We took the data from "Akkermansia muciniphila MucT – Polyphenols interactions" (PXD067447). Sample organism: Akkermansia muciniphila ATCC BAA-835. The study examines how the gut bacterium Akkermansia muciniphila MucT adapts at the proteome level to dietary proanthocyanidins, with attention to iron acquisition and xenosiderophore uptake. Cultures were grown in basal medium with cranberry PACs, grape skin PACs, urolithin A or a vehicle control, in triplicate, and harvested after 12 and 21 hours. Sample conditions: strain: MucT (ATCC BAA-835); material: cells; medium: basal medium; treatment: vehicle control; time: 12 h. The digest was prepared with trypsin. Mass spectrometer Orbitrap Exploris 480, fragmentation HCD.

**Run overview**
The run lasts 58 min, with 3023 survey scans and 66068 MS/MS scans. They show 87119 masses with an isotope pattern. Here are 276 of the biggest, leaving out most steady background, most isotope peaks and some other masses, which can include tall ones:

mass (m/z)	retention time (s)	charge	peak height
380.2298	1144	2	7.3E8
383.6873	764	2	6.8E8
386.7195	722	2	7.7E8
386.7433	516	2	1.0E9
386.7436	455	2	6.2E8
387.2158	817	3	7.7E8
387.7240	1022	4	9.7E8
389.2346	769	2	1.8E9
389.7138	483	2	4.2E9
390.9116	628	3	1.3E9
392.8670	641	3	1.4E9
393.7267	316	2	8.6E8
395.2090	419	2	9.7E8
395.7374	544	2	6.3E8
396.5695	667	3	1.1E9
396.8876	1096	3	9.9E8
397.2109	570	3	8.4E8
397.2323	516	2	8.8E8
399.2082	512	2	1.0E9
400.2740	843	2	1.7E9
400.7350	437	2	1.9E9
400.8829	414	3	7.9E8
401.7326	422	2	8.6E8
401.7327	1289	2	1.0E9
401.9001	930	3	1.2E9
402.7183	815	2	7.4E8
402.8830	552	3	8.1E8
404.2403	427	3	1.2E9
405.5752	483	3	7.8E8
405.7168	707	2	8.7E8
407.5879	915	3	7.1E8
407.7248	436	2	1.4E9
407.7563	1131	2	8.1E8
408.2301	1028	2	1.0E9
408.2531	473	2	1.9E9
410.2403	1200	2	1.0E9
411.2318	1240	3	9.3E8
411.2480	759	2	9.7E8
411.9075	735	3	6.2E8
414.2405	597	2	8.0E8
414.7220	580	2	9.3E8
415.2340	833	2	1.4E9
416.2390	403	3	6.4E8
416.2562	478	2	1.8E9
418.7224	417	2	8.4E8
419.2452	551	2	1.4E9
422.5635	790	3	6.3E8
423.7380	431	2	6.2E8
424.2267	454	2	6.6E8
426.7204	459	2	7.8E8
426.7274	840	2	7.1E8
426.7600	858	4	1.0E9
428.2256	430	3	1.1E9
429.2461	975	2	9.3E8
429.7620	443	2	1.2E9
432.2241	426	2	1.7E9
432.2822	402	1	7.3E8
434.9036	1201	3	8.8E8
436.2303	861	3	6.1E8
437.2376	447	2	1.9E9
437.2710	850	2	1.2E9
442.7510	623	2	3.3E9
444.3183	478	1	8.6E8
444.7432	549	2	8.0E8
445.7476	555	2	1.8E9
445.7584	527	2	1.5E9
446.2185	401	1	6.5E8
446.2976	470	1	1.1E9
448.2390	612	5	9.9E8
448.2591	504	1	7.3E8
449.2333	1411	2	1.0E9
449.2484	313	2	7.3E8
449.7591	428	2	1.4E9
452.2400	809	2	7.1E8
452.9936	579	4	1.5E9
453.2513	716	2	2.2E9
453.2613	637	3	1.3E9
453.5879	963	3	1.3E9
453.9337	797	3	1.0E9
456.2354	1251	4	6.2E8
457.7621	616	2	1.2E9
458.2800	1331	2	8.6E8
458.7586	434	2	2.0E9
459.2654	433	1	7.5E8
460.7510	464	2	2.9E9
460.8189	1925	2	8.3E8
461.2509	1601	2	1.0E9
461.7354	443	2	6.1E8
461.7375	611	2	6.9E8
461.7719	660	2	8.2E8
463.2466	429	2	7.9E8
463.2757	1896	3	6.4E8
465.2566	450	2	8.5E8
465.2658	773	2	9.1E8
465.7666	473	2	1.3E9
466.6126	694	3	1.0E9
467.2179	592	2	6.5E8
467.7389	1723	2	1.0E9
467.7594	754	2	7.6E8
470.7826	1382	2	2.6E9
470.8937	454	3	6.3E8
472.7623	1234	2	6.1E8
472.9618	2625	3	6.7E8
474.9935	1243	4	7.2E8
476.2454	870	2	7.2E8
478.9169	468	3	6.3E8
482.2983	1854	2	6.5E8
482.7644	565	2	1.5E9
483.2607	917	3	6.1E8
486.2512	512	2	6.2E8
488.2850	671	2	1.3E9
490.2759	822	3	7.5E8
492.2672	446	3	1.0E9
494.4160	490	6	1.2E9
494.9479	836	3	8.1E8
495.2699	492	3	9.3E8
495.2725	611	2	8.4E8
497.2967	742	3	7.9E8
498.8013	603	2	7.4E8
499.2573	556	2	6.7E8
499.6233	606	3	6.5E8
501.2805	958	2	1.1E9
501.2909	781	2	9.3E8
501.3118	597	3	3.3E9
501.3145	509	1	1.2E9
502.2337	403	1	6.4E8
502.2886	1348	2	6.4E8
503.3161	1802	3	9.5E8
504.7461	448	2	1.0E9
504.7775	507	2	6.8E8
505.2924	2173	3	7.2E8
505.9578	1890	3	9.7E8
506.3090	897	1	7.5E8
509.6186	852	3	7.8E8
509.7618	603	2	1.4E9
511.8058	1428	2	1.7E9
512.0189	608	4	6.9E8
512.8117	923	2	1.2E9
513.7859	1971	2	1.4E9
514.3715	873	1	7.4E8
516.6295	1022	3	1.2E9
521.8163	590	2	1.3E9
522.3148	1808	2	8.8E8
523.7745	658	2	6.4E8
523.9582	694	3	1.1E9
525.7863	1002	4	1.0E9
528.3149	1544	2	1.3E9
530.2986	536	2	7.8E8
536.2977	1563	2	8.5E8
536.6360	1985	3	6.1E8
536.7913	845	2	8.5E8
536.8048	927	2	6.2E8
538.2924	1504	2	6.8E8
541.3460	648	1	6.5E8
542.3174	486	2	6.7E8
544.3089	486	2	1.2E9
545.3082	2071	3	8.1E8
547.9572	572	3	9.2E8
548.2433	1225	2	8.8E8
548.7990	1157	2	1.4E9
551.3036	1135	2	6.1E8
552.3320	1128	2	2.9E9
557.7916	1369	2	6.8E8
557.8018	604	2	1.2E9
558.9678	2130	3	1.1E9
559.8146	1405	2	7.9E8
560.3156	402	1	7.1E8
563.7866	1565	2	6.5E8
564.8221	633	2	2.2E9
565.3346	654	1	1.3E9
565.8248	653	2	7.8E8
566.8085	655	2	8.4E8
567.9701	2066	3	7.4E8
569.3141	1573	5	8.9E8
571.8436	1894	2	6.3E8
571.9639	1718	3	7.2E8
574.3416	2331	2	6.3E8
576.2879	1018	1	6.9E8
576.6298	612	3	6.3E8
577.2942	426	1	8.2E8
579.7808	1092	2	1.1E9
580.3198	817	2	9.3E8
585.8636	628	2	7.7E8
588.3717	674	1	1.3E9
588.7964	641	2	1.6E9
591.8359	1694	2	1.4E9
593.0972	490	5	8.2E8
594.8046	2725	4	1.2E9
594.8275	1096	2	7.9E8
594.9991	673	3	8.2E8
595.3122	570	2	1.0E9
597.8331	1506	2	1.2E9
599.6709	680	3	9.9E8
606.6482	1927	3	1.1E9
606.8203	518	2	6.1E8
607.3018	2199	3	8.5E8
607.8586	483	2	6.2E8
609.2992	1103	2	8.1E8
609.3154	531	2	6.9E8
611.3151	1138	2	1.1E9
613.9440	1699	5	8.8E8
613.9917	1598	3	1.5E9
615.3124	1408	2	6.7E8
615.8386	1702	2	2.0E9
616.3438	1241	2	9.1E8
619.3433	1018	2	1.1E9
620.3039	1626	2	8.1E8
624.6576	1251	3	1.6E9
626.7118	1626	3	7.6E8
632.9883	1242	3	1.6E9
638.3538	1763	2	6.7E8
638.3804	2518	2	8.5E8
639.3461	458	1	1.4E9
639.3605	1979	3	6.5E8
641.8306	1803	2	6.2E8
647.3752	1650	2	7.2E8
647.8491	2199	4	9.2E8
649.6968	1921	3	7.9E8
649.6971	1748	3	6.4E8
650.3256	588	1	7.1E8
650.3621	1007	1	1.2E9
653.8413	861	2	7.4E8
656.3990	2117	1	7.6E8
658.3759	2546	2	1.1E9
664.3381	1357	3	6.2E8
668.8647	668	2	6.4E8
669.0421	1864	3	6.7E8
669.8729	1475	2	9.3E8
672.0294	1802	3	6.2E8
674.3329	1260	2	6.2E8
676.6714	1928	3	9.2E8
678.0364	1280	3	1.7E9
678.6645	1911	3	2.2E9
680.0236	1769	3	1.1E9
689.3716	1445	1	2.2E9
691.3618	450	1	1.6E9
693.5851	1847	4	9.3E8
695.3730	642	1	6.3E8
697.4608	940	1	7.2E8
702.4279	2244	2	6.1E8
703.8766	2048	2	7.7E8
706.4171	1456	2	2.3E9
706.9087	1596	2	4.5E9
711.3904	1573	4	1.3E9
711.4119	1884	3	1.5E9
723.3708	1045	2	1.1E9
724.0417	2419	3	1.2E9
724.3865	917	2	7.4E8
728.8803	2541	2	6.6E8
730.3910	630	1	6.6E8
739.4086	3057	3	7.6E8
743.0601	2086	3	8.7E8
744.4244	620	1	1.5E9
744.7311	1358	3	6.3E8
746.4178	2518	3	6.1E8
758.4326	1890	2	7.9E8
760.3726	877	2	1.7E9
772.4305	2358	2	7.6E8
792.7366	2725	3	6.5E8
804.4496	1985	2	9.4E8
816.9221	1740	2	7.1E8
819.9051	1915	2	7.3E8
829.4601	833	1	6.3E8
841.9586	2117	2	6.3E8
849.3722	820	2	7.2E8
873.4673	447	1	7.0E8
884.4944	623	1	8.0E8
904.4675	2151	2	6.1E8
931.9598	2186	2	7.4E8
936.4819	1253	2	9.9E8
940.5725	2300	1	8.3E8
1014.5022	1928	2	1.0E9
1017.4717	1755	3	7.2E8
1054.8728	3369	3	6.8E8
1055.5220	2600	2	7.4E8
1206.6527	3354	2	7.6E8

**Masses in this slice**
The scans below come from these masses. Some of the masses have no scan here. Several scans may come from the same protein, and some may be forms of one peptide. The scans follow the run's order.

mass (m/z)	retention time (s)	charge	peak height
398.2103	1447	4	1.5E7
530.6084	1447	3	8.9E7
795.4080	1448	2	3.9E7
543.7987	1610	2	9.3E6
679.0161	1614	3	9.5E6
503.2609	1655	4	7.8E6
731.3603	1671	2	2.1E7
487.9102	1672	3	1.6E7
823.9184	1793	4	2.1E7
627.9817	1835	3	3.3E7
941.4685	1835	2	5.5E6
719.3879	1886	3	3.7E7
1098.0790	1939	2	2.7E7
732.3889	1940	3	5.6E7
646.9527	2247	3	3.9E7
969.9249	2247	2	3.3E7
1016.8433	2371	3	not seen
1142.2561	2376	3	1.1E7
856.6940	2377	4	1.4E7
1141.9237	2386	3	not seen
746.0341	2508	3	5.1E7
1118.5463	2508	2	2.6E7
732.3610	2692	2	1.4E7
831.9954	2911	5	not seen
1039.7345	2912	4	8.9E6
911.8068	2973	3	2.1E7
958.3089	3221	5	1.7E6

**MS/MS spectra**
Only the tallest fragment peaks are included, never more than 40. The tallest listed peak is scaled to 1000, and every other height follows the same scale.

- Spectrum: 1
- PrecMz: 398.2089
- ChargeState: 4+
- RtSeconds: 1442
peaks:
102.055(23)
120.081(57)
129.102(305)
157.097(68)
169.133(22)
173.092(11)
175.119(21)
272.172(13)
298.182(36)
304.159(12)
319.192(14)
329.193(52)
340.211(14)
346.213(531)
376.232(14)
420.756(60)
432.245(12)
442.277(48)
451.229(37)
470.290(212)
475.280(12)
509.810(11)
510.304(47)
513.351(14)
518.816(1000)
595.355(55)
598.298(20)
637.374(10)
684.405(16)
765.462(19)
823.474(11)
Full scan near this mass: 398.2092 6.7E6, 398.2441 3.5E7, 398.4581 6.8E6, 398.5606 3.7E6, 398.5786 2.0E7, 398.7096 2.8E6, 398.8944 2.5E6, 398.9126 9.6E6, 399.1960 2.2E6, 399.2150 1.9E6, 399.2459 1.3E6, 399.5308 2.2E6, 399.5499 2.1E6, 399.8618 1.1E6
First choice: KRPAPSPEEFFER
P(correct): 0.90
Protein: Prepilin-type N-terminal cleavage/methylation domain-containing protein (Amuc_1525, B2ULF9)
Fragment ions: 175.119 -> y1 | 304.159 -> y2 | 451.229 -> y3 | 598.298 -> y4 | 637.374 -> b6 | 319.192 -> b6(2+) | 102.055 -> imm(E) | 120.081 -> imm(F)

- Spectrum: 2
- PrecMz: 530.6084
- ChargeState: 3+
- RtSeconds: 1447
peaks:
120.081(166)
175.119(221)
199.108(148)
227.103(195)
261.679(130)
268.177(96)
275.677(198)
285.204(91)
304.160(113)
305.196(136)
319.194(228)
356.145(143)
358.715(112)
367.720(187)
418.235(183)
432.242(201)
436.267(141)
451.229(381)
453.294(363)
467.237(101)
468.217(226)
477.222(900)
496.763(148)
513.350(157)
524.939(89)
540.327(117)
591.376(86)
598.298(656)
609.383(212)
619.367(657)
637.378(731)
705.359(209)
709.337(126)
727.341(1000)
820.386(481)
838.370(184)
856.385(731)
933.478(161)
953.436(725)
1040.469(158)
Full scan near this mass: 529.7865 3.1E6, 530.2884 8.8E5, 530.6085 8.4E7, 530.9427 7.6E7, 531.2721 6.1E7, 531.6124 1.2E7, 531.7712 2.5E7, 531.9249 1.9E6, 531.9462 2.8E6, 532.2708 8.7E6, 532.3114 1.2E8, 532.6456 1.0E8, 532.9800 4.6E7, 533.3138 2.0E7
Same neutral mass as scan 1, in a different charge state and at about the same time. Recurring here: that scan's b6, b6(2+), y1, y2, y3 and y4.
First choice: KRPAPSPEEFFER
P(correct): 0.99
Protein: Prepilin-type N-terminal cleavage/methylation domain-containing protein (Amuc_1525, B2ULF9)
Fragment ions: 175.119 -> y1 | 304.160 -> y2 | 451.229 -> y3 | 598.298 -> y4 | 727.341 -> y5 | 856.385 -> y6 | 953.436 -> y7 | 477.222 -> y7(2+) | 1040.469 -> y8 | 285.204 -> b2 | 453.294 -> b4 | 275.677 -> b5(2+) | 637.378 -> b6 | 319.194 -> b6(2+) | 367.720 -> b7(2+) | 432.242 -> b8(2+) | 496.763 -> b9(2+) | 709.337 -> y5-H2O | 838.370 -> y6-H2O | 468.217 -> y7-H2O(2+) | 268.177 -> b2-NH3 | 436.267 -> b4-NH3 | 619.367 -> b6-H2O | 358.715 -> b7-H2O(2+) | 609.383 -> a6 | 199.108 -> int PE-CO | 227.103 -> int PE | 356.145 -> int PEE | 120.081 -> imm(F)

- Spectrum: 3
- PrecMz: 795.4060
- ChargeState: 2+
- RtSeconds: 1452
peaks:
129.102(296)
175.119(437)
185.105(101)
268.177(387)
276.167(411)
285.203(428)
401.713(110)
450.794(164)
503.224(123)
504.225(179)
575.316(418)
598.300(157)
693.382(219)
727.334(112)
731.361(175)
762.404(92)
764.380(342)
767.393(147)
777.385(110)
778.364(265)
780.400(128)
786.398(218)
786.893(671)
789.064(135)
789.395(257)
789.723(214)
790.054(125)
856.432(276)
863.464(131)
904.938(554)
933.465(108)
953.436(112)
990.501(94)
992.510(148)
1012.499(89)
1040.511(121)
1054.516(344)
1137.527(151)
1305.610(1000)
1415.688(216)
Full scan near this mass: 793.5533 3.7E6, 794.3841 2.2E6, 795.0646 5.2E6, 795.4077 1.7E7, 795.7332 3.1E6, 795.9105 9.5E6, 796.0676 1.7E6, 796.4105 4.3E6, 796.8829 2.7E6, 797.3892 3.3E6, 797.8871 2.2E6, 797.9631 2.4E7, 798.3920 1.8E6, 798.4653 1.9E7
The same neutral mass as scan 2, at another charge and at about the same time. Shared peaks include that scan's b2, y1, y4, y5 and y7.
First choice: KRPAPSPEEFFER
P(correct): 0.99
Protein: Prepilin-type N-terminal cleavage/methylation domain-containing protein (Amuc_1525, B2ULF9)
Fragment ions: 175.119 -> y1 | 598.300 -> y4 | 727.334 -> y5 | 953.436 -> y7 | 1137.527 -> y9 | 1305.610 -> y11 | 731.361 -> y12(2+) | 285.203 -> b2 | 863.464 -> b8 | 992.510 -> b9 | 1415.688 -> b12 | 268.177 -> b2-NH3 | 786.398 -> precursor-H2O(2+) | 786.893 -> precursor-NH3(2+)

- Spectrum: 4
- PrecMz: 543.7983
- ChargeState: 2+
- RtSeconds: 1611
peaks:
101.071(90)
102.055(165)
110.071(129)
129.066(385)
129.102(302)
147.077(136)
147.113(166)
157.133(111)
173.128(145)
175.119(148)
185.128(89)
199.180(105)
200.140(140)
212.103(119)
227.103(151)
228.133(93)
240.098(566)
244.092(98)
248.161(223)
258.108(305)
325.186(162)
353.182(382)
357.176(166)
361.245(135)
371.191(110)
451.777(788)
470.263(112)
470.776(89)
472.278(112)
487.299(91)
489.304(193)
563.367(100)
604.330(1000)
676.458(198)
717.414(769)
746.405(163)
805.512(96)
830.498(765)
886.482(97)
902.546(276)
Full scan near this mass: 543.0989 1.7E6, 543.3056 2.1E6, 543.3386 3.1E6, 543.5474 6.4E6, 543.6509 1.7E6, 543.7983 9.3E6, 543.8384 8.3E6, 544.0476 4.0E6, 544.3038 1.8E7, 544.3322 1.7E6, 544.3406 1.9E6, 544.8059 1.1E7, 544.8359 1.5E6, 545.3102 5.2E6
First choice: TVEQIMIPR
P(correct): 0.90
Protein: HlyC/CorC family transporter (Amuc_0381, B2UNA8)
Fragment ions: 175.119 -> y1 | 886.482 -> y7 | 173.128 -> a2 | 101.071 -> imm(Q) | 102.055 -> imm(E)

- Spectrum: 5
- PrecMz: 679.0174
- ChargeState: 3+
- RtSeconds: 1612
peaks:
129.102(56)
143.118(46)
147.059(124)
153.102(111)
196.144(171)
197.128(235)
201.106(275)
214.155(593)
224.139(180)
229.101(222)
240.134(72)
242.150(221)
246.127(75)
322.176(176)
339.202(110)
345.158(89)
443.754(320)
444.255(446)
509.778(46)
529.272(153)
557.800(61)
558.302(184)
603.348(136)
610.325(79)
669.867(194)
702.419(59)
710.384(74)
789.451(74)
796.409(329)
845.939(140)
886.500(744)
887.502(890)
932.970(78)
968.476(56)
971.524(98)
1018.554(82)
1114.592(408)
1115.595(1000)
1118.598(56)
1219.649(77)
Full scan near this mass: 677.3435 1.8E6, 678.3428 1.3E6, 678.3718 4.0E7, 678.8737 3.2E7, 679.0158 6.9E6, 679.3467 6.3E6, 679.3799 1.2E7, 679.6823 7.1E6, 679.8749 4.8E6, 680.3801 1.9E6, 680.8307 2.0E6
First choice: unidentified
Several fragments fit a peptide of similar m/z: QLPMPSVSGAQIK/2 at m/z 678.37, with 242.150 -> b2 | 339.202 -> b3 | 603.348 -> y6 | 702.419 -> y7 | 789.451 -> y8 | 886.500 -> y9 | 1114.592 -> y11

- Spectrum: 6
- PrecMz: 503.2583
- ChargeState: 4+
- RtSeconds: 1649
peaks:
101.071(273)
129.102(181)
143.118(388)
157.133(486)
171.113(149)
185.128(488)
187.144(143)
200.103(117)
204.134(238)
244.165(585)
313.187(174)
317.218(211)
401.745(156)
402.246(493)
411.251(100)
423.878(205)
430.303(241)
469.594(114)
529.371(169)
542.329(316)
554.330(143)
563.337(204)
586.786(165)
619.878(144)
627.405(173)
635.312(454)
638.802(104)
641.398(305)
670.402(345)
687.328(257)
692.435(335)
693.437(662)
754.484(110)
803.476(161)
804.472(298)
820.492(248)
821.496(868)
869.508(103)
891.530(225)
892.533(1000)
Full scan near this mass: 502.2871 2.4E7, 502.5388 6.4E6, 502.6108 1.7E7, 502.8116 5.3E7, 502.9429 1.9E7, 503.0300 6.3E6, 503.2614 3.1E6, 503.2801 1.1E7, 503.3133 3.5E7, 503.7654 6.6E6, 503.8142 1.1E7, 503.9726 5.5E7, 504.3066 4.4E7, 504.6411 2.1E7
First choice: KRPAPSPEEFFERYTR
P(correct): 0.60
Lower-ranked matches: another sequence or form (0.40)
Protein: Prepilin-type N-terminal cleavage/methylation domain-containing protein (Amuc_1525, B2ULF9), if the peptide is right
Fragment ions: 638.802 -> y9(2+) | 687.328 -> y10(2+) | 635.312 -> b11-NH3(2+)
Another precursor seems to contribute: IAQYVLLGK/2 at m/z 502.81, with 185.128 -> b2 | 204.134 -> y2 | 313.187 -> b3 | 317.218 -> y3 | 430.303 -> y4 | 529.371 -> y5 | 692.435 -> y6 | 820.492 -> y7 | 891.530 -> y8

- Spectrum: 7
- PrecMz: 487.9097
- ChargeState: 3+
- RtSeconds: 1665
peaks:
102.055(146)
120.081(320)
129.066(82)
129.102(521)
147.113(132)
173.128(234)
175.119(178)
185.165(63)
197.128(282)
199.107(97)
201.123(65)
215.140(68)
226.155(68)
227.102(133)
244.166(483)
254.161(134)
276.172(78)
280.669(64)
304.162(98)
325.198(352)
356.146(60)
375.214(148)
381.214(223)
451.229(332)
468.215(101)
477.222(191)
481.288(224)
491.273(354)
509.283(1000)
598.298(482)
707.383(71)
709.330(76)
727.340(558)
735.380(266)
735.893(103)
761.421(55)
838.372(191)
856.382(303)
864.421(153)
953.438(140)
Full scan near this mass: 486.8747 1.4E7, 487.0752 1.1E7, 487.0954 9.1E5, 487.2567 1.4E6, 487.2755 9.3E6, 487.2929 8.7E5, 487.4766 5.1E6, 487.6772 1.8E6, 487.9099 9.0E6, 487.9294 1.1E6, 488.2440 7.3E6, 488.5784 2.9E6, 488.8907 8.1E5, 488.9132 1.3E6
Against scan 3, the neutral mass is about 128.09 Da lighter. Recurring here: scan 3's y1, y4, y5 and y7. Moved by the same mass: that scan's b8 to 735.380 (b7 here), b9 to 864.421 (b8 here).
First choice: RPAPSPEEFFER
P(correct): 0.99
Protein: Prepilin-type N-terminal cleavage/methylation domain-containing protein (Amuc_1525, B2ULF9)
Fragment ions: 175.119 -> y1 | 304.162 -> y2 | 451.229 -> y3 | 598.298 -> y4 | 727.340 -> y5 | 856.382 -> y6 | 953.438 -> y7 | 477.222 -> y7(2+) | 254.161 -> b2 | 325.198 -> b3 | 509.283 -> b5 | 735.380 -> b7 | 864.421 -> b8 | 709.330 -> y5-H2O | 838.372 -> y6-H2O | 468.215 -> y7-H2O(2+) | 491.273 -> b5-H2O | 481.288 -> a5 | 707.383 -> a7 | 199.107 -> int PE-CO | 227.102 -> int PE | 356.146 -> int PEE | 102.055 -> imm(E) | 120.081 -> imm(F)

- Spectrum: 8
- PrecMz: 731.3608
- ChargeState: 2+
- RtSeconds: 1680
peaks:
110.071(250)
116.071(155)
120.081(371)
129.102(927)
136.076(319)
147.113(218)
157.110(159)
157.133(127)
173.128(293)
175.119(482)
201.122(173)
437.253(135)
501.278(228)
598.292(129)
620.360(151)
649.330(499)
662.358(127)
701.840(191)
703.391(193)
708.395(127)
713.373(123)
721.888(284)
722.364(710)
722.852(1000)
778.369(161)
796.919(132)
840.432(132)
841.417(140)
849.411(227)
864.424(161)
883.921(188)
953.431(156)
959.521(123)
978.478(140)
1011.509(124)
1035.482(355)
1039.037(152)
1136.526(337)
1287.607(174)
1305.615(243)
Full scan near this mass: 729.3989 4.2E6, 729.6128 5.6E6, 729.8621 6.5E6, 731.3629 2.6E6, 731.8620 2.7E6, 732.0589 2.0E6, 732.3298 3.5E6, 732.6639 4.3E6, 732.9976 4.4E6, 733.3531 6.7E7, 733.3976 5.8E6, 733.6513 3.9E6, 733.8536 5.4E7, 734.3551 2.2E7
Same neutral mass as scan 7, at another charge and at about the same time. Shared peaks include scan 7's b8, y1, y4 and y7.
First choice: RPAPSPEEFFER
P(correct): 0.90
Protein: Prepilin-type N-terminal cleavage/methylation domain-containing protein (Amuc_1525, B2ULF9)
Fragment ions: 175.119 -> y1 | 598.292 -> y4 | 953.431 -> y7 | 1305.615 -> y11 | 864.424 -> b8 | 1011.509 -> b9 | 1287.607 -> b11 | 157.110 -> y1-H2O | 722.364 -> precursor-H2O(2+) | 722.852 -> precursor-NH3(2+) | 120.081 -> imm(F)

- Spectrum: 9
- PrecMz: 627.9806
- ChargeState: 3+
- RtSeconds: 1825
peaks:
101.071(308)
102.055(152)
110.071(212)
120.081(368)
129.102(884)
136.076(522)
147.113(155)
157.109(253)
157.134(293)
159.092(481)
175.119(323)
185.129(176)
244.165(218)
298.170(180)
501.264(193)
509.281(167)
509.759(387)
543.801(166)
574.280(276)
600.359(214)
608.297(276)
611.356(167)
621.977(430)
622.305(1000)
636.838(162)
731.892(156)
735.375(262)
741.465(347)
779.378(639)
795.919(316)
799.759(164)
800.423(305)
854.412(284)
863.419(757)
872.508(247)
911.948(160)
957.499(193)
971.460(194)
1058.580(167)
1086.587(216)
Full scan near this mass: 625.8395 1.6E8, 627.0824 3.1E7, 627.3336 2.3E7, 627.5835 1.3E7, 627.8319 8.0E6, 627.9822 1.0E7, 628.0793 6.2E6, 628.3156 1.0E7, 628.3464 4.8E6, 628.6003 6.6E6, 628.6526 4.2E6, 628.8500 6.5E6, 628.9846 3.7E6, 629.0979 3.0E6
Against scan 7, the neutral mass is about 420.21 Da heavier. The peaks in common include that scan's b5, b7 and y1.
First choice: RPAPSPEEFFERYTR
P(correct): 0.99
Protein: Prepilin-type N-terminal cleavage/methylation domain-containing protein (Amuc_1525, B2ULF9)
Fragment ions: 175.119 -> y1 | 298.170 -> y4(2+) | 509.759 -> y7(2+) | 574.280 -> y8(2+) | 779.378 -> y12(2+) | 863.419 -> y14(2+) | 509.281 -> b5 | 735.375 -> b7 | 854.412 -> b14(2+) | 157.109 -> y1-H2O | 621.977 -> precursor-H2O(3+) | 622.305 -> precursor-NH3(3+) | 102.055 -> imm(E) | 120.081 -> imm(F) | 136.076 -> imm(Y)

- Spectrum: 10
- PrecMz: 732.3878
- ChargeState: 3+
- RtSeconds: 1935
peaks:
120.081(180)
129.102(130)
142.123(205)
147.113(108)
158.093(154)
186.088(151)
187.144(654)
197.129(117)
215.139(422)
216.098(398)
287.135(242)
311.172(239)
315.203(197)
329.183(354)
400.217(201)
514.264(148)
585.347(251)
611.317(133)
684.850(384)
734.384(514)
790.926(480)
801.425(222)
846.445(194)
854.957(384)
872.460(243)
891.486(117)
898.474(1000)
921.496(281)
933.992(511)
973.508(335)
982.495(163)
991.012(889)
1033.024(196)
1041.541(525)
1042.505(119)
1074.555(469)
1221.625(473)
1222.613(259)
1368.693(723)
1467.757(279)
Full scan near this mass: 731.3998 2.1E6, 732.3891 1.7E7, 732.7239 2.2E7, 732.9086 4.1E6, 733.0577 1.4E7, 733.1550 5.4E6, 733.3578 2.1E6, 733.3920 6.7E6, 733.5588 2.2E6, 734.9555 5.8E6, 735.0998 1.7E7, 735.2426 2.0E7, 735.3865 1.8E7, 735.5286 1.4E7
First choice: ITNASQLVFFTTATDRNPAK
P(correct): 0.99
Protein: Prepilin-type N-terminal cleavage/methylation domain-containing protein (Amuc_1525, B2ULF9)
Fragment ions: 147.113 -> y1 | 315.203 -> y3 | 585.347 -> y5 | 801.425 -> y7 | 872.460 -> y8 | 973.508 -> y9 | 1074.555 -> y10 | 1221.625 -> y11 | 611.317 -> y11(2+) | 1368.693 -> y12 | 684.850 -> y12(2+) | 1467.757 -> y13 | 734.384 -> y13(2+) | 790.926 -> y14(2+) | 854.957 -> y15(2+) | 898.474 -> y16(2+) | 933.992 -> y17(2+) | 991.012 -> y18(2+) | 1041.541 -> y19(2+) | 215.139 -> b2 | 329.183 -> b3 | 400.217 -> b4 | 129.102 -> y1-H2O | 846.445 -> y15-NH3(2+) | 982.495 -> y18-NH3(2+) | 1033.024 -> y19-NH3(2+) | 197.129 -> b2-H2O | 311.172 -> b3-H2O | 187.144 -> a2 | 158.093 -> int NA-CO | 186.088 -> int NA | 216.098 -> int TN | 287.135 -> int TNA | 120.081 -> imm(F)

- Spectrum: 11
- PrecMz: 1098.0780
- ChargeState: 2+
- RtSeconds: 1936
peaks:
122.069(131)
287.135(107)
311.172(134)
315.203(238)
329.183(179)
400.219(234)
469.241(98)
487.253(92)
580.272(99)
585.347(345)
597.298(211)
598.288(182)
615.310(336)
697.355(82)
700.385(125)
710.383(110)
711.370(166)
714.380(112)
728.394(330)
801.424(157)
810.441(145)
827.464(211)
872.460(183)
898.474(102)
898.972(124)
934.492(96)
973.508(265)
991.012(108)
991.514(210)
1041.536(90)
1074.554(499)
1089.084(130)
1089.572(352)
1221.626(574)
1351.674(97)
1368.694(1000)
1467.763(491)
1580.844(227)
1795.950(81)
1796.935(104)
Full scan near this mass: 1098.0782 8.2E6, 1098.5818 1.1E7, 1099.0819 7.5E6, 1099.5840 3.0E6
Same neutral mass as scan 10, at another charge and at about the same time. Recurring here: scan 10's y9, y10, y11, y12, y13, y16(2+), y18(2+) and y19(2+).
First choice: ITNASQLVFFTTATDRNPAK
P(correct): 0.99
Protein: Prepilin-type N-terminal cleavage/methylation domain-containing protein (Amuc_1525, B2ULF9)
Fragment ions: 315.203 -> y3 | 585.347 -> y5 | 801.424 -> y7 | 872.460 -> y8 | 973.508 -> y9 | 1074.554 -> y10 | 1221.626 -> y11 | 1368.694 -> y12 | 1467.763 -> y13 | 1580.844 -> y14 | 1795.950 -> y16 | 898.474 -> y16(2+) | 991.012 -> y18(2+) | 1041.536 -> y19(2+) | 329.183 -> b3 | 400.219 -> b4 | 487.253 -> b5 | 615.310 -> b6 | 728.394 -> b7 | 827.464 -> b8 | 1351.674 -> y12-NH3 | 311.172 -> b3-H2O | 469.241 -> b5-H2O | 597.298 -> b6-H2O | 598.288 -> b6-NH3 | 710.383 -> b7-H2O | 711.370 -> b7-NH3 | 810.441 -> b8-NH3 | 1089.572 -> precursor-NH3(2+) | 287.135 -> int TNA | 898.972 -> y16(2+) isotope | 991.514 -> y18(2+) isotope

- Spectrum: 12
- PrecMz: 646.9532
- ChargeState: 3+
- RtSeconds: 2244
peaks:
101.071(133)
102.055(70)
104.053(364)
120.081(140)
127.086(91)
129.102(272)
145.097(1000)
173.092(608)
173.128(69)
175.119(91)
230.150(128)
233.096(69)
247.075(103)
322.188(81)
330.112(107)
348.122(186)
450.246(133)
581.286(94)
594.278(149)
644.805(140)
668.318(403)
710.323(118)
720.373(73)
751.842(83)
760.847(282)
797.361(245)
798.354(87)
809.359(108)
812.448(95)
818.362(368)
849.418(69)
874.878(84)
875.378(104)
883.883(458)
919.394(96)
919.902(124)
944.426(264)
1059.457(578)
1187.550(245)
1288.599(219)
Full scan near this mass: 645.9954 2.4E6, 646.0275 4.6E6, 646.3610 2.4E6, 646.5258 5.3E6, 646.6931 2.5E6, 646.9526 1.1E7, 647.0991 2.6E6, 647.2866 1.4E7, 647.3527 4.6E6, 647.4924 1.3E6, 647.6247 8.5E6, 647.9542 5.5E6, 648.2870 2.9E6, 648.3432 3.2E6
First choice: TAMDTMTKDFESMQFR
P(correct): 0.99
Protein: Prepilin-type N-terminal cleavage/methylation domain-containing protein (Amuc_1525, B2ULF9)
Fragment ions: 175.119 -> y1 | 322.188 -> y2 | 450.246 -> y3 | 581.286 -> y4 | 668.318 -> y5 | 797.361 -> y6 | 944.426 -> y7 | 1059.457 -> y8 | 1187.550 -> y9 | 594.278 -> y9(2+) | 1288.599 -> y10 | 644.805 -> y10(2+) | 710.323 -> y11(2+) | 760.847 -> y12(2+) | 818.362 -> y13(2+) | 883.883 -> y14(2+) | 919.394 -> y15(2+) | 173.092 -> b2 | 751.842 -> y12-H2O(2+) | 809.359 -> y13-H2O(2+) | 874.878 -> y14-H2O(2+) | 145.097 -> a2 | 230.150 -> int TK | 233.096 -> int TM | 247.075 -> int MD | 330.112 -> int MDT-H2O | 348.122 -> int MDT | 101.071 -> imm(Q) | 102.055 -> imm(E) | 104.053 -> imm(M) | 120.081 -> imm(F) | 875.378 -> y14-H2O(2+) isotope | 919.902 -> y15(2+) isotope

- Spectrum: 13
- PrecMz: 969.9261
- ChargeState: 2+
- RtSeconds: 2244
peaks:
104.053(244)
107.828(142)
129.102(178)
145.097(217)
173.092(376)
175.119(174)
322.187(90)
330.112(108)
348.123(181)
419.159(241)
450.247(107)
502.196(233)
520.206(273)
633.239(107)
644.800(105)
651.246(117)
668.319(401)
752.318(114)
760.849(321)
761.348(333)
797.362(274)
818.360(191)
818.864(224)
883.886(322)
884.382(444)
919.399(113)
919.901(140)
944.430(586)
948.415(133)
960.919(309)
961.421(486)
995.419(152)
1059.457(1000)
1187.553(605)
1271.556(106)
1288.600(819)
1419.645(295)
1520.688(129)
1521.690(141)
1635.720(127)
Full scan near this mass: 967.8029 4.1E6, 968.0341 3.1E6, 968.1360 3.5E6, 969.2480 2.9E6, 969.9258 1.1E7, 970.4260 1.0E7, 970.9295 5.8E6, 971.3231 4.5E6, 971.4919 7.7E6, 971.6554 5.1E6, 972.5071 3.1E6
Same neutral mass as scan 12, in a different charge state and at about the same time. The peaks in common include that scan's y8, y9, y10, y10(2+), y12(2+), y13(2+), y14(2+) and y15(2+).
First choice: TAMDTMTKDFESMQFR
P(correct): 0.99
Protein: Prepilin-type N-terminal cleavage/methylation domain-containing protein (Amuc_1525, B2ULF9)
Fragment ions: 175.119 -> y1 | 322.187 -> y2 | 450.247 -> y3 | 668.319 -> y5 | 797.362 -> y6 | 944.430 -> y7 | 1059.457 -> y8 | 1187.553 -> y9 | 1288.600 -> y10 | 644.800 -> y10(2+) | 1419.645 -> y11 | 1520.688 -> y12 | 760.849 -> y12(2+) | 1635.720 -> y13 | 818.360 -> y13(2+) | 883.886 -> y14(2+) | 919.399 -> y15(2+) | 173.092 -> b2 | 419.159 -> b4 | 520.206 -> b5 | 651.246 -> b6 | 995.419 -> b9 | 502.196 -> b5-H2O | 633.239 -> b6-H2O | 145.097 -> a2 | 960.919 -> precursor-H2O(2+) | 330.112 -> int MDT-H2O | 348.123 -> int MDT | 104.053 -> imm(M) | 761.348 -> y12(2+) isotope | 818.864 -> y13(2+) isotope | 884.382 -> y14(2+) isotope | 919.901 -> y15(2+) isotope | 961.421 -> precursor-H2O(2+) isotope | 1521.690 -> y12 isotope

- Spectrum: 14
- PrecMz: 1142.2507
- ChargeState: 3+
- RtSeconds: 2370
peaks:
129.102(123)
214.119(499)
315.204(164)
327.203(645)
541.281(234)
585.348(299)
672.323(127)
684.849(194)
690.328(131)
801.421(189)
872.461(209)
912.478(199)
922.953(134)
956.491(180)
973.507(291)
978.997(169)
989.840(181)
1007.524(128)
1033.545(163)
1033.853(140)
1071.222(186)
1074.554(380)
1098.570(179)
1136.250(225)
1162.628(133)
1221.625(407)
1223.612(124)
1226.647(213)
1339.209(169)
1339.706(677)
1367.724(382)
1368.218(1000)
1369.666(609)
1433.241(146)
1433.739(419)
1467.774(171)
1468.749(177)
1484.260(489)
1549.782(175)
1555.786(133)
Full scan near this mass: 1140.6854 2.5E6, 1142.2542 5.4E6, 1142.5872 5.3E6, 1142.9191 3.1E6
Compared with scan 10, this peptide measures about 1229.59 Da heavier. Shared peaks include scan 10's y5, y7, y8, y9, y10, y11, y12(2+) and y13.
First choice: VNLMTMGPEGAKITN(deam)ASQLVFFTTATDRNPAK
P(correct): 0.50
Lower-ranked matches: VNLMTMGPEGAKITNASQ(deam)LVFFTTATDRNPAK (0.30); another sequence or form (0.20)
Localization is not certain.
Protein: Prepilin-type N-terminal cleavage/methylation domain-containing protein (Amuc_1525, B2ULF9), if the peptide is right
Fragment ions for the first candidate: 315.204 -> y3 | 585.348 -> y5 | 801.421 -> y7 | 872.461 -> y8 | 973.507 -> y9 | 1074.554 -> y10 | 1221.625 -> y11 | 684.849 -> y12(2+) | 1467.774 -> y13 | 1098.570 -> y20(2+) | 1162.628 -> y21(2+) | 1226.647 -> y23(2+) | 1339.706 -> y25(2+) | 1368.218 -> y26(2+) | 1433.739 -> y27(2+) | 1484.260 -> y28(2+) | 1549.782 -> y29(2+) | 214.119 -> b2 | 327.203 -> b3 | 690.328 -> b6 | 922.953 -> b18(2+) | 1555.786 -> b29(2+) | 129.102 -> y1-H2O | 956.491 -> y9-NH3 | 541.281 -> b5-H2O | 672.323 -> b6-H2O | 1136.250 -> precursor-H2O(3+)

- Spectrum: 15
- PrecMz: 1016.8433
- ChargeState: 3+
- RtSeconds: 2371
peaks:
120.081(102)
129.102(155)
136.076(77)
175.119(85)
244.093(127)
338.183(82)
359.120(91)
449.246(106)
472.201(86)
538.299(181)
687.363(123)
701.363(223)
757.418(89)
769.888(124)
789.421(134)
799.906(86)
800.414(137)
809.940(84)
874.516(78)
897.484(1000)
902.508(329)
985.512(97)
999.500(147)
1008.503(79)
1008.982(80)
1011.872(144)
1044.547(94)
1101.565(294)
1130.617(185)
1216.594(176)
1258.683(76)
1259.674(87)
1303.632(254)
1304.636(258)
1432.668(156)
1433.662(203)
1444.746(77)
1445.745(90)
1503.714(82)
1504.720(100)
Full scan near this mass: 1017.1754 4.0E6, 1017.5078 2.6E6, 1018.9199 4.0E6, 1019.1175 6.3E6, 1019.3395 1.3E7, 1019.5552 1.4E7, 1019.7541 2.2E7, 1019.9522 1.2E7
First choice: LLYRDQILDQDATAESDGFPVYSLYR
P(correct): 0.99
Protein: Prepilin-type N-terminal cleavage/methylation domain-containing protein (Amuc_1525, B2ULF9)
Fragment ions: 175.119 -> y1 | 338.183 -> y2 | 538.299 -> y4 | 701.363 -> y5 | 897.484 -> y7 | 449.246 -> y7(2+) | 1044.547 -> y8 | 1101.565 -> y9 | 1216.594 -> y10 | 1303.632 -> y11 | 1432.668 -> y12 | 1503.714 -> y13 | 789.421 -> b6 | 902.508 -> b7 | 1130.617 -> b9 | 1258.683 -> b10 | 687.363 -> b11(2+) | 1444.746 -> b12 | 799.906 -> b14-H2O(2+) | 800.414 -> b14-NH3(2+) | 874.516 -> a7 | 244.093 -> int DQ | 359.120 -> int DQD | 472.201 -> int LDQD | 120.081 -> imm(F) | 136.076 -> imm(Y) | 1304.636 -> y11 isotope | 1433.662 -> y12 isotope | 1445.745 -> b12 isotope | 1504.720 -> y13 isotope

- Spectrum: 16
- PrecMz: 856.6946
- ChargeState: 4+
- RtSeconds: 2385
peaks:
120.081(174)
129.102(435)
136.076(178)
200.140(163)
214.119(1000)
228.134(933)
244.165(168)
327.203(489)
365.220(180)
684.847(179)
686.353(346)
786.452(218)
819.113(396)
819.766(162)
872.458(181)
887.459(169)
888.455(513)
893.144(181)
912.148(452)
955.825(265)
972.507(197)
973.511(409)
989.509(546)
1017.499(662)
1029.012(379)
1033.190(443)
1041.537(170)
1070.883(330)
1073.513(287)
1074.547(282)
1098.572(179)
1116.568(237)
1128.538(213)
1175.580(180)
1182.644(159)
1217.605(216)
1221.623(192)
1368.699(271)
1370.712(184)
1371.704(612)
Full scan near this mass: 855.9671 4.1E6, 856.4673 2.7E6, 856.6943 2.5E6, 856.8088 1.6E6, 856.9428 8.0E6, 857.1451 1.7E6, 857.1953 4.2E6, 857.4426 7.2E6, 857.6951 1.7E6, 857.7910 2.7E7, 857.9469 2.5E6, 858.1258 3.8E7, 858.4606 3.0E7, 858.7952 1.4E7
Relative to scan 10, the neutral mass is about 1228.61 Da heavier. Shared peaks include that scan's y8, y9, y10, y11, y12, y12(2+) and y19(2+).
First choice: VNLMTMGPEGAKITNASQLVFFTTATDRNPAK
P(correct): 0.90
Protein: Prepilin-type N-terminal cleavage/methylation domain-containing protein (Amuc_1525, B2ULF9)
Fragment ions: 872.458 -> y8 | 973.511 -> y9 | 1074.547 -> y10 | 1221.623 -> y11 | 1368.699 -> y12 | 684.847 -> y12(2+) | 1041.537 -> y19(2+) | 893.144 -> y25(3+) | 912.148 -> y26(3+) | 955.825 -> y27(3+) | 989.509 -> y28(3+) | 1033.190 -> y29(3+) | 1070.883 -> y30(3+) | 214.119 -> b2 | 327.203 -> b3 | 129.102 -> y1-H2O | 200.140 -> y2-H2O | 1217.605 -> b23-NH3(2+) | 228.134 -> int NL | 120.081 -> imm(F)

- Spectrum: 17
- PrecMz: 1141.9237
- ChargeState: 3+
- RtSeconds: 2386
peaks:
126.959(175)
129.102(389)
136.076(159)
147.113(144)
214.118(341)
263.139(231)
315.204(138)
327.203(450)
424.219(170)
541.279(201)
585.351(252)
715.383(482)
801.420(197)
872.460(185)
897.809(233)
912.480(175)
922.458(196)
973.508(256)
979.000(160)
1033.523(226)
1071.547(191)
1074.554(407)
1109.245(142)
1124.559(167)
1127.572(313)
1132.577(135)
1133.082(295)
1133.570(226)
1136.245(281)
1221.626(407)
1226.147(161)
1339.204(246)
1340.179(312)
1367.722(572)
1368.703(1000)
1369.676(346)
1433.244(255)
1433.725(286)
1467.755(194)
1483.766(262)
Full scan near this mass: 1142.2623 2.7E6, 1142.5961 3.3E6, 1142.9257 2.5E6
The same neutral mass as scan 16, in a different charge state and at about the same time. Shared peaks include that scan's b2, b3, y8, y9, y10, y11 and y12.
First choice: VNLMTMGPEGAKITNASQLVFFTTATDRNPAK
P(correct): 0.99
Protein: Prepilin-type N-terminal cleavage/methylation domain-containing protein (Amuc_1525, B2ULF9)
Fragment ions: 147.113 -> y1 | 315.204 -> y3 | 585.351 -> y5 | 801.420 -> y7 | 872.460 -> y8 | 973.508 -> y9 | 1074.554 -> y10 | 1221.626 -> y11 | 1368.703 -> y12 | 1467.755 -> y13 | 1339.204 -> y25(2+) | 1367.722 -> y26(2+) | 1433.244 -> y27(2+) | 1483.766 -> y28(2+) | 214.118 -> b2 | 327.203 -> b3 | 922.458 -> b18(2+) | 979.000 -> b19(2+) | 129.102 -> y1-H2O | 541.279 -> b5-H2O | 1136.245 -> precursor-NH3(3+)

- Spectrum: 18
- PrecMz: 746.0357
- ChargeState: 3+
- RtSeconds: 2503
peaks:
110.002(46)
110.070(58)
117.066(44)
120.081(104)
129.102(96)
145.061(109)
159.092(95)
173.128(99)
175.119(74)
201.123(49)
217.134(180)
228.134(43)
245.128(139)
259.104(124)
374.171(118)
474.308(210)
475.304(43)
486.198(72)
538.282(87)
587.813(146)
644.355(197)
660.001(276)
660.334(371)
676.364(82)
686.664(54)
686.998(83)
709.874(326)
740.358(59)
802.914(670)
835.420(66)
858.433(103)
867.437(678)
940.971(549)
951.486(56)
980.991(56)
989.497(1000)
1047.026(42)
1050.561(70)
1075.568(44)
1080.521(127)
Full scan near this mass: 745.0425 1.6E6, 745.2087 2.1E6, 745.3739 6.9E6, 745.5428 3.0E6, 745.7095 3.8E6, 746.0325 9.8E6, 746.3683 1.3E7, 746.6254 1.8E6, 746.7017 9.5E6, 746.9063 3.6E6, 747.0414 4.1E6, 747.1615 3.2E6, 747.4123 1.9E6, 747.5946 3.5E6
First choice: SGNPFEWMLVQRDSDLVSR
P(correct): 0.99
Protein: Prepilin-type N-terminal cleavage/methylation domain-containing protein (Amuc_1525, B2ULF9)
Fragment ions: 175.119 -> y1 | 474.308 -> y4 | 676.364 -> y6 | 538.282 -> y9(2+) | 587.813 -> y10(2+) | 644.355 -> y11(2+) | 709.874 -> y12(2+) | 802.914 -> y13(2+) | 867.437 -> y14(2+) | 940.971 -> y15(2+) | 989.497 -> y16(2+) | 660.001 -> y16(3+) | 145.061 -> b2 | 259.104 -> b3 | 245.128 -> y2-NH3 | 858.433 -> y14-H2O(2+) | 980.991 -> y16-NH3(2+) | 486.198 -> b5-NH3 | 117.066 -> a2 | 740.358 -> precursor-NH3(3+) | 228.134 -> int VQ | 374.171 -> int PFE | 120.081 -> imm(F) | 159.092 -> imm(W) | 660.334 -> y16(3+) isotope

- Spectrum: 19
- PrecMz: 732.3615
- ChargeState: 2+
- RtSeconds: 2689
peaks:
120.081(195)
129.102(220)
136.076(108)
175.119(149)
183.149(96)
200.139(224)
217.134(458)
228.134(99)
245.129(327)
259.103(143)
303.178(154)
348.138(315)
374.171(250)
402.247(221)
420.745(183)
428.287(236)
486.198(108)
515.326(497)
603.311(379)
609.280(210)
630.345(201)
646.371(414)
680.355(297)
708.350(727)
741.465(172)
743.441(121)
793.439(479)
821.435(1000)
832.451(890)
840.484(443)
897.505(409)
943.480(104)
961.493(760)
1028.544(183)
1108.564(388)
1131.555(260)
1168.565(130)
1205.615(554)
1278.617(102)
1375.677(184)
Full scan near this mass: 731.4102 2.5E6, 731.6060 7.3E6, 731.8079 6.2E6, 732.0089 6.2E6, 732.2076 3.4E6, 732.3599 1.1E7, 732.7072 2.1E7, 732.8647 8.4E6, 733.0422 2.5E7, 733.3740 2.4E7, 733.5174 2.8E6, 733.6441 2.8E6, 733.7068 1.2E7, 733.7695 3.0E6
Compared with scan 18, the neutral mass is about 772.38 Da lighter. Recurring here: scan 18's b3 and y1. Moved by the same mass, divided by the ion's charge: scan 18's y16(2+) to 603.311 (y9(2+) here).
First choice: SGNPFEWMLVQR
P(correct): 0.99
Protein: Prepilin-type N-terminal cleavage/methylation domain-containing protein (Amuc_1525, B2ULF9)
Fragment ions: 175.119 -> y1 | 303.178 -> y2 | 402.247 -> y3 | 515.326 -> y4 | 646.371 -> y5 | 832.451 -> y6 | 961.493 -> y7 | 1108.564 -> y8 | 1205.615 -> y9 | 603.311 -> y9(2+) | 259.103 -> b3 | 943.480 -> y7-H2O | 486.198 -> b5-NH3 | 374.171 -> int PFE | 120.081 -> imm(F)
Another precursor seems to contribute: GRTMYVIPFCMGPLDSPLAK/3 at m/z 732.71, with 428.287 -> y4 | 609.280 -> b5 | 630.345 -> y6 | 708.350 -> b6 | 821.435 -> b7 | 840.484 -> y8 | 897.505 -> y9 | 1028.544 -> y10 | 1131.555 -> y11 | 1168.565 -> b10 | 1278.617 -> y12 | 1375.677 -> y13

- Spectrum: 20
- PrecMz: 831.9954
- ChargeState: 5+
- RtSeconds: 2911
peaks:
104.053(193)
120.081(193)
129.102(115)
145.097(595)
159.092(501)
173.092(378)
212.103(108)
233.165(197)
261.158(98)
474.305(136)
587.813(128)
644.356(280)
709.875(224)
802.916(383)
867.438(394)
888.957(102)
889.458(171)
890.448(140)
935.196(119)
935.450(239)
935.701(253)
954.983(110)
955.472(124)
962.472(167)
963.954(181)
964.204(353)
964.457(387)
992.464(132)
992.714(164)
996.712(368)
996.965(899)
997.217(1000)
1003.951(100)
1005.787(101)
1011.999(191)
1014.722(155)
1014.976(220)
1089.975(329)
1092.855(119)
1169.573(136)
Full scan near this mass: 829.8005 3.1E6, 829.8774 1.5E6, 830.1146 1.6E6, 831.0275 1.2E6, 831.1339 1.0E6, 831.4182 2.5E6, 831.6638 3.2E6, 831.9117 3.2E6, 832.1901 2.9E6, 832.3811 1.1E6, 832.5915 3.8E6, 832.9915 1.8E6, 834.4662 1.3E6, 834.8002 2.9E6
Against scan 18, this peptide measures about 1919.86 Da heavier. Shared peaks include scan 18's y4, y10(2+), y11(2+), y12(2+), y13(2+) and y14(2+).
First choice: TAMDTMTKDFESMQFRSGNPFEWMLVQRDSDLVSR
P(correct): 0.90
Protein: Prepilin-type N-terminal cleavage/methylation domain-containing protein (Amuc_1525, B2ULF9)
Fragment ions: 474.305 -> y4 | 587.813 -> y10(2+) | 644.356 -> y11(2+) | 709.875 -> y12(2+) | 802.916 -> y13(2+) | 867.438 -> y14(2+) | 962.472 -> y24(3+) | 1092.855 -> y27(3+) | 173.092 -> b2 | 1089.975 -> b19(2+) | 145.097 -> a2 | 104.053 -> imm(M) | 120.081 -> imm(F) | 159.092 -> imm(W)

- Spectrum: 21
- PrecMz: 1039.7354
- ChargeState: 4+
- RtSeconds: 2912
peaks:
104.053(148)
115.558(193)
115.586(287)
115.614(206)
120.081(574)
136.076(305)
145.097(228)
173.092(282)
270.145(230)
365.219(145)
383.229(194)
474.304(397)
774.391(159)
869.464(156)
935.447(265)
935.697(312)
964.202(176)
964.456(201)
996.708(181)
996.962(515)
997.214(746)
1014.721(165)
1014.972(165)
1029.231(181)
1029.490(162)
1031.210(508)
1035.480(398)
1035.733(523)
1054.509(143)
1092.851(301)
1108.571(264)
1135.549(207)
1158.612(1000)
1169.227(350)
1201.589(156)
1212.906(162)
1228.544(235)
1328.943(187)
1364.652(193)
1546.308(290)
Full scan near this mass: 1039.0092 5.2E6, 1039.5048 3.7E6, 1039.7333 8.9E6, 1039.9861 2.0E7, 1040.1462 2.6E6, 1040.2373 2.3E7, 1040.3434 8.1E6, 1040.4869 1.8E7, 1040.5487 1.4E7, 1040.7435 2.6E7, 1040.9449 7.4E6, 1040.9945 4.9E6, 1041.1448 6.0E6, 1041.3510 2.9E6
Same neutral mass as scan 20, in a different charge state and at about the same time. Recurring here: that scan's b2, y4 and y27(3+).
First choice: TAMDTMTKDFESMQFRSGNPFEWMLVQRDSDLVSR
P(correct): 0.60
Lower-ranked matches: another sequence or form (0.40)
Protein: Prepilin-type N-terminal cleavage/methylation domain-containing protein (Amuc_1525, B2ULF9), if the peptide is right
Fragment ions: 474.304 -> y4 | 1054.509 -> y26(3+) | 1092.851 -> y27(3+) | 1135.549 -> y28(3+) | 1169.227 -> y29(3+) | 1212.906 -> y30(3+) | 996.708 -> y33(4+) | 173.092 -> b2 | 145.097 -> a2 | 1035.480 -> precursor-NH3(4+) | 104.053 -> imm(M) | 120.081 -> imm(F) | 996.962 -> y33(4+) isotope | 997.214 -> y33(4+) 2nd isotope | 1035.733 -> precursor-NH3(4+) isotope

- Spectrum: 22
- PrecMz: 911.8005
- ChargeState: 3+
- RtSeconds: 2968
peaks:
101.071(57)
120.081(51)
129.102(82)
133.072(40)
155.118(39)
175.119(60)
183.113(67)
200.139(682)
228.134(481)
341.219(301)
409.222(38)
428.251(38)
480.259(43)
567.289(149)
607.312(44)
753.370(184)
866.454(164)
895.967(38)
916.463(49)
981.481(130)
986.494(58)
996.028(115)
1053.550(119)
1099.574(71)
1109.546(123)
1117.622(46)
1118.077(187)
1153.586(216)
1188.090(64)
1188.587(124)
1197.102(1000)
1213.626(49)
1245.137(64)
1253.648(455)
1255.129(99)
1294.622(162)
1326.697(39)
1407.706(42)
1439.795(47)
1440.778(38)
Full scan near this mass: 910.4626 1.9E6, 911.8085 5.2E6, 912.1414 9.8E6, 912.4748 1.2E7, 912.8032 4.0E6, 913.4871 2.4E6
First choice: NLISAEDTVRNLLGQQDLWSAYAR
P(correct): 0.90
Protein: Prepilin-type N-terminal cleavage/methylation domain-containing protein (Amuc_1525, B2ULF9)
Fragment ions: 175.119 -> y1 | 409.222 -> y3 | 480.259 -> y4 | 567.289 -> y5 | 753.370 -> y6 | 866.454 -> y7 | 981.481 -> y8 | 1109.546 -> y9 | 1294.622 -> y11 | 1407.706 -> y12 | 895.967 -> y15(2+) | 996.028 -> y17(2+) | 1053.550 -> y18(2+) | 1118.077 -> y19(2+) | 1153.586 -> y20(2+) | 1197.102 -> y21(2+) | 1253.648 -> y22(2+) | 228.134 -> b2 | 341.219 -> b3 | 428.251 -> b4 | 1099.574 -> b10 | 1213.626 -> b11 | 607.312 -> b11(2+) | 1326.697 -> b12 | 1439.795 -> b13 | 1188.090 -> y21-H2O(2+) | 1188.587 -> y21-NH3(2+) | 1245.137 -> y22-NH3(2+) | 200.139 -> a2 | 101.071 -> imm(Q)

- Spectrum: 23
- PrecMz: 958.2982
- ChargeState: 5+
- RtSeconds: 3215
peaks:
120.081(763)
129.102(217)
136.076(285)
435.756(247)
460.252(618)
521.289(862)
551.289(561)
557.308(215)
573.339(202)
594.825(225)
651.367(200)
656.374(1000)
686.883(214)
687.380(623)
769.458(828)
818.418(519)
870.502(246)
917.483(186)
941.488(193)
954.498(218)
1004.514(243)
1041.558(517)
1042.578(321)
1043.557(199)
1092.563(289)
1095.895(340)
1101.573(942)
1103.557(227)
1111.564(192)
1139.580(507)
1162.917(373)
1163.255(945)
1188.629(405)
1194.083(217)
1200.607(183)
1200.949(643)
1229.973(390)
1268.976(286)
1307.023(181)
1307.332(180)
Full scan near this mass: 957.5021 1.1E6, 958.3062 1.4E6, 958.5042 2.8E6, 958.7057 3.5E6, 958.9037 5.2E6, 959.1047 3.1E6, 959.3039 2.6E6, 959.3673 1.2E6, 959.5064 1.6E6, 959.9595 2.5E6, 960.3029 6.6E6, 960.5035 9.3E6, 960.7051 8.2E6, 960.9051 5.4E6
First choice: no confident match

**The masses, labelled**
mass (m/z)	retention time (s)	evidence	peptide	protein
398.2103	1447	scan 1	KRPAPSPEEFFER	Prepilin-type N-terminal cleavage/methylation domain-containing protein (B2ULF9)
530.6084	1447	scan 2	KRPAPSPEEFFER	Prepilin-type N-terminal cleavage/methylation domain-containing protein (B2ULF9)
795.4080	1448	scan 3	KRPAPSPEEFFER	Prepilin-type N-terminal cleavage/methylation domain-containing protein (B2ULF9)
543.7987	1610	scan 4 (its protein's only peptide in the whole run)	TVEQIMIPR	HlyC/CorC family transporter (B2UNA8) (rests on one peptide)
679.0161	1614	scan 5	unlabelled	-
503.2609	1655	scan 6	KRPAPSPEEFFERYTR (uncertain)	Prepilin-type N-terminal cleavage/methylation domain-containing protein (B2ULF9), if the peptide is right
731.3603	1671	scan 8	RPAPSPEEFFER	Prepilin-type N-terminal cleavage/methylation domain-containing protein (B2ULF9)
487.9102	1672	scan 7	RPAPSPEEFFER	Prepilin-type N-terminal cleavage/methylation domain-containing protein (B2ULF9)
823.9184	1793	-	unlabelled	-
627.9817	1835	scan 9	RPAPSPEEFFERYTR	Prepilin-type N-terminal cleavage/methylation domain-containing protein (B2ULF9)
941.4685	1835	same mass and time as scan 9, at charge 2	RPAPSPEEFFERYTR	Prepilin-type N-terminal cleavage/methylation domain-containing protein (B2ULF9)
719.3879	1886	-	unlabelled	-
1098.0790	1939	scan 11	ITNASQLVFFTTATDRNPAK	Prepilin-type N-terminal cleavage/methylation domain-containing protein (B2ULF9)
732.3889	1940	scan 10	ITNASQLVFFTTATDRNPAK	Prepilin-type N-terminal cleavage/methylation domain-containing protein (B2ULF9)
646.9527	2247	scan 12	TAMDTMTKDFESMQFR	Prepilin-type N-terminal cleavage/methylation domain-containing protein (B2ULF9)
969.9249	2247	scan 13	TAMDTMTKDFESMQFR	Prepilin-type N-terminal cleavage/methylation domain-containing protein (B2ULF9)
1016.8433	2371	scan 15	LLYRDQILDQDATAESDGFPVYSLYR	Prepilin-type N-terminal cleavage/methylation domain-containing protein (B2ULF9)
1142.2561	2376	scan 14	VNLMTMGPEGAKITN(deam)ASQLVFFTTATDRNPAK (uncertain)	Prepilin-type N-terminal cleavage/methylation domain-containing protein (B2ULF9), if the peptide is right
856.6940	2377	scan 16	VNLMTMGPEGAKITNASQLVFFTTATDRNPAK	Prepilin-type N-terminal cleavage/methylation domain-containing protein (B2ULF9)
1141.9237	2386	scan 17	VNLMTMGPEGAKITNASQLVFFTTATDRNPAK	Prepilin-type N-terminal cleavage/methylation domain-containing protein (B2ULF9)
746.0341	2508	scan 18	SGNPFEWMLVQRDSDLVSR	Prepilin-type N-terminal cleavage/methylation domain-containing protein (B2ULF9)
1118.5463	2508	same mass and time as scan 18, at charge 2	SGNPFEWMLVQRDSDLVSR	Prepilin-type N-terminal cleavage/methylation domain-containing protein (B2ULF9)
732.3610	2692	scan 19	SGNPFEWMLVQR	Prepilin-type N-terminal cleavage/methylation domain-containing protein (B2ULF9)
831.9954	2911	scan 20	TAMDTMTKDFESMQFRSGNPFEWMLVQRDSDLVSR	Prepilin-type N-terminal cleavage/methylation domain-containing protein (B2ULF9)
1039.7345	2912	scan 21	TAMDTMTKDFESMQFRSGNPFEWMLVQRDSDLVSR (uncertain)	Prepilin-type N-terminal cleavage/methylation domain-containing protein (B2ULF9), if the peptide is right
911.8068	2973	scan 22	NLISAEDTVRNLLGQQDLWSAYAR	Prepilin-type N-terminal cleavage/methylation domain-containing protein (B2ULF9)
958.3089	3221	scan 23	unlabelled	-

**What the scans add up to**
- Scans 1, 2, 3, 7, 8, 9, 10, 11, 12, 13, 15, 16, 17, 18, 19, 20 and 22: 11 peptides of Prepilin-type N-terminal cleavage/methylation domain-containing protein (Amuc_1525, B2ULF9). These scans cover residues 57-91, 112-143, 164-213 and 329-344 of its 356 residues. Scans 6, 14 and 21 may belong here too.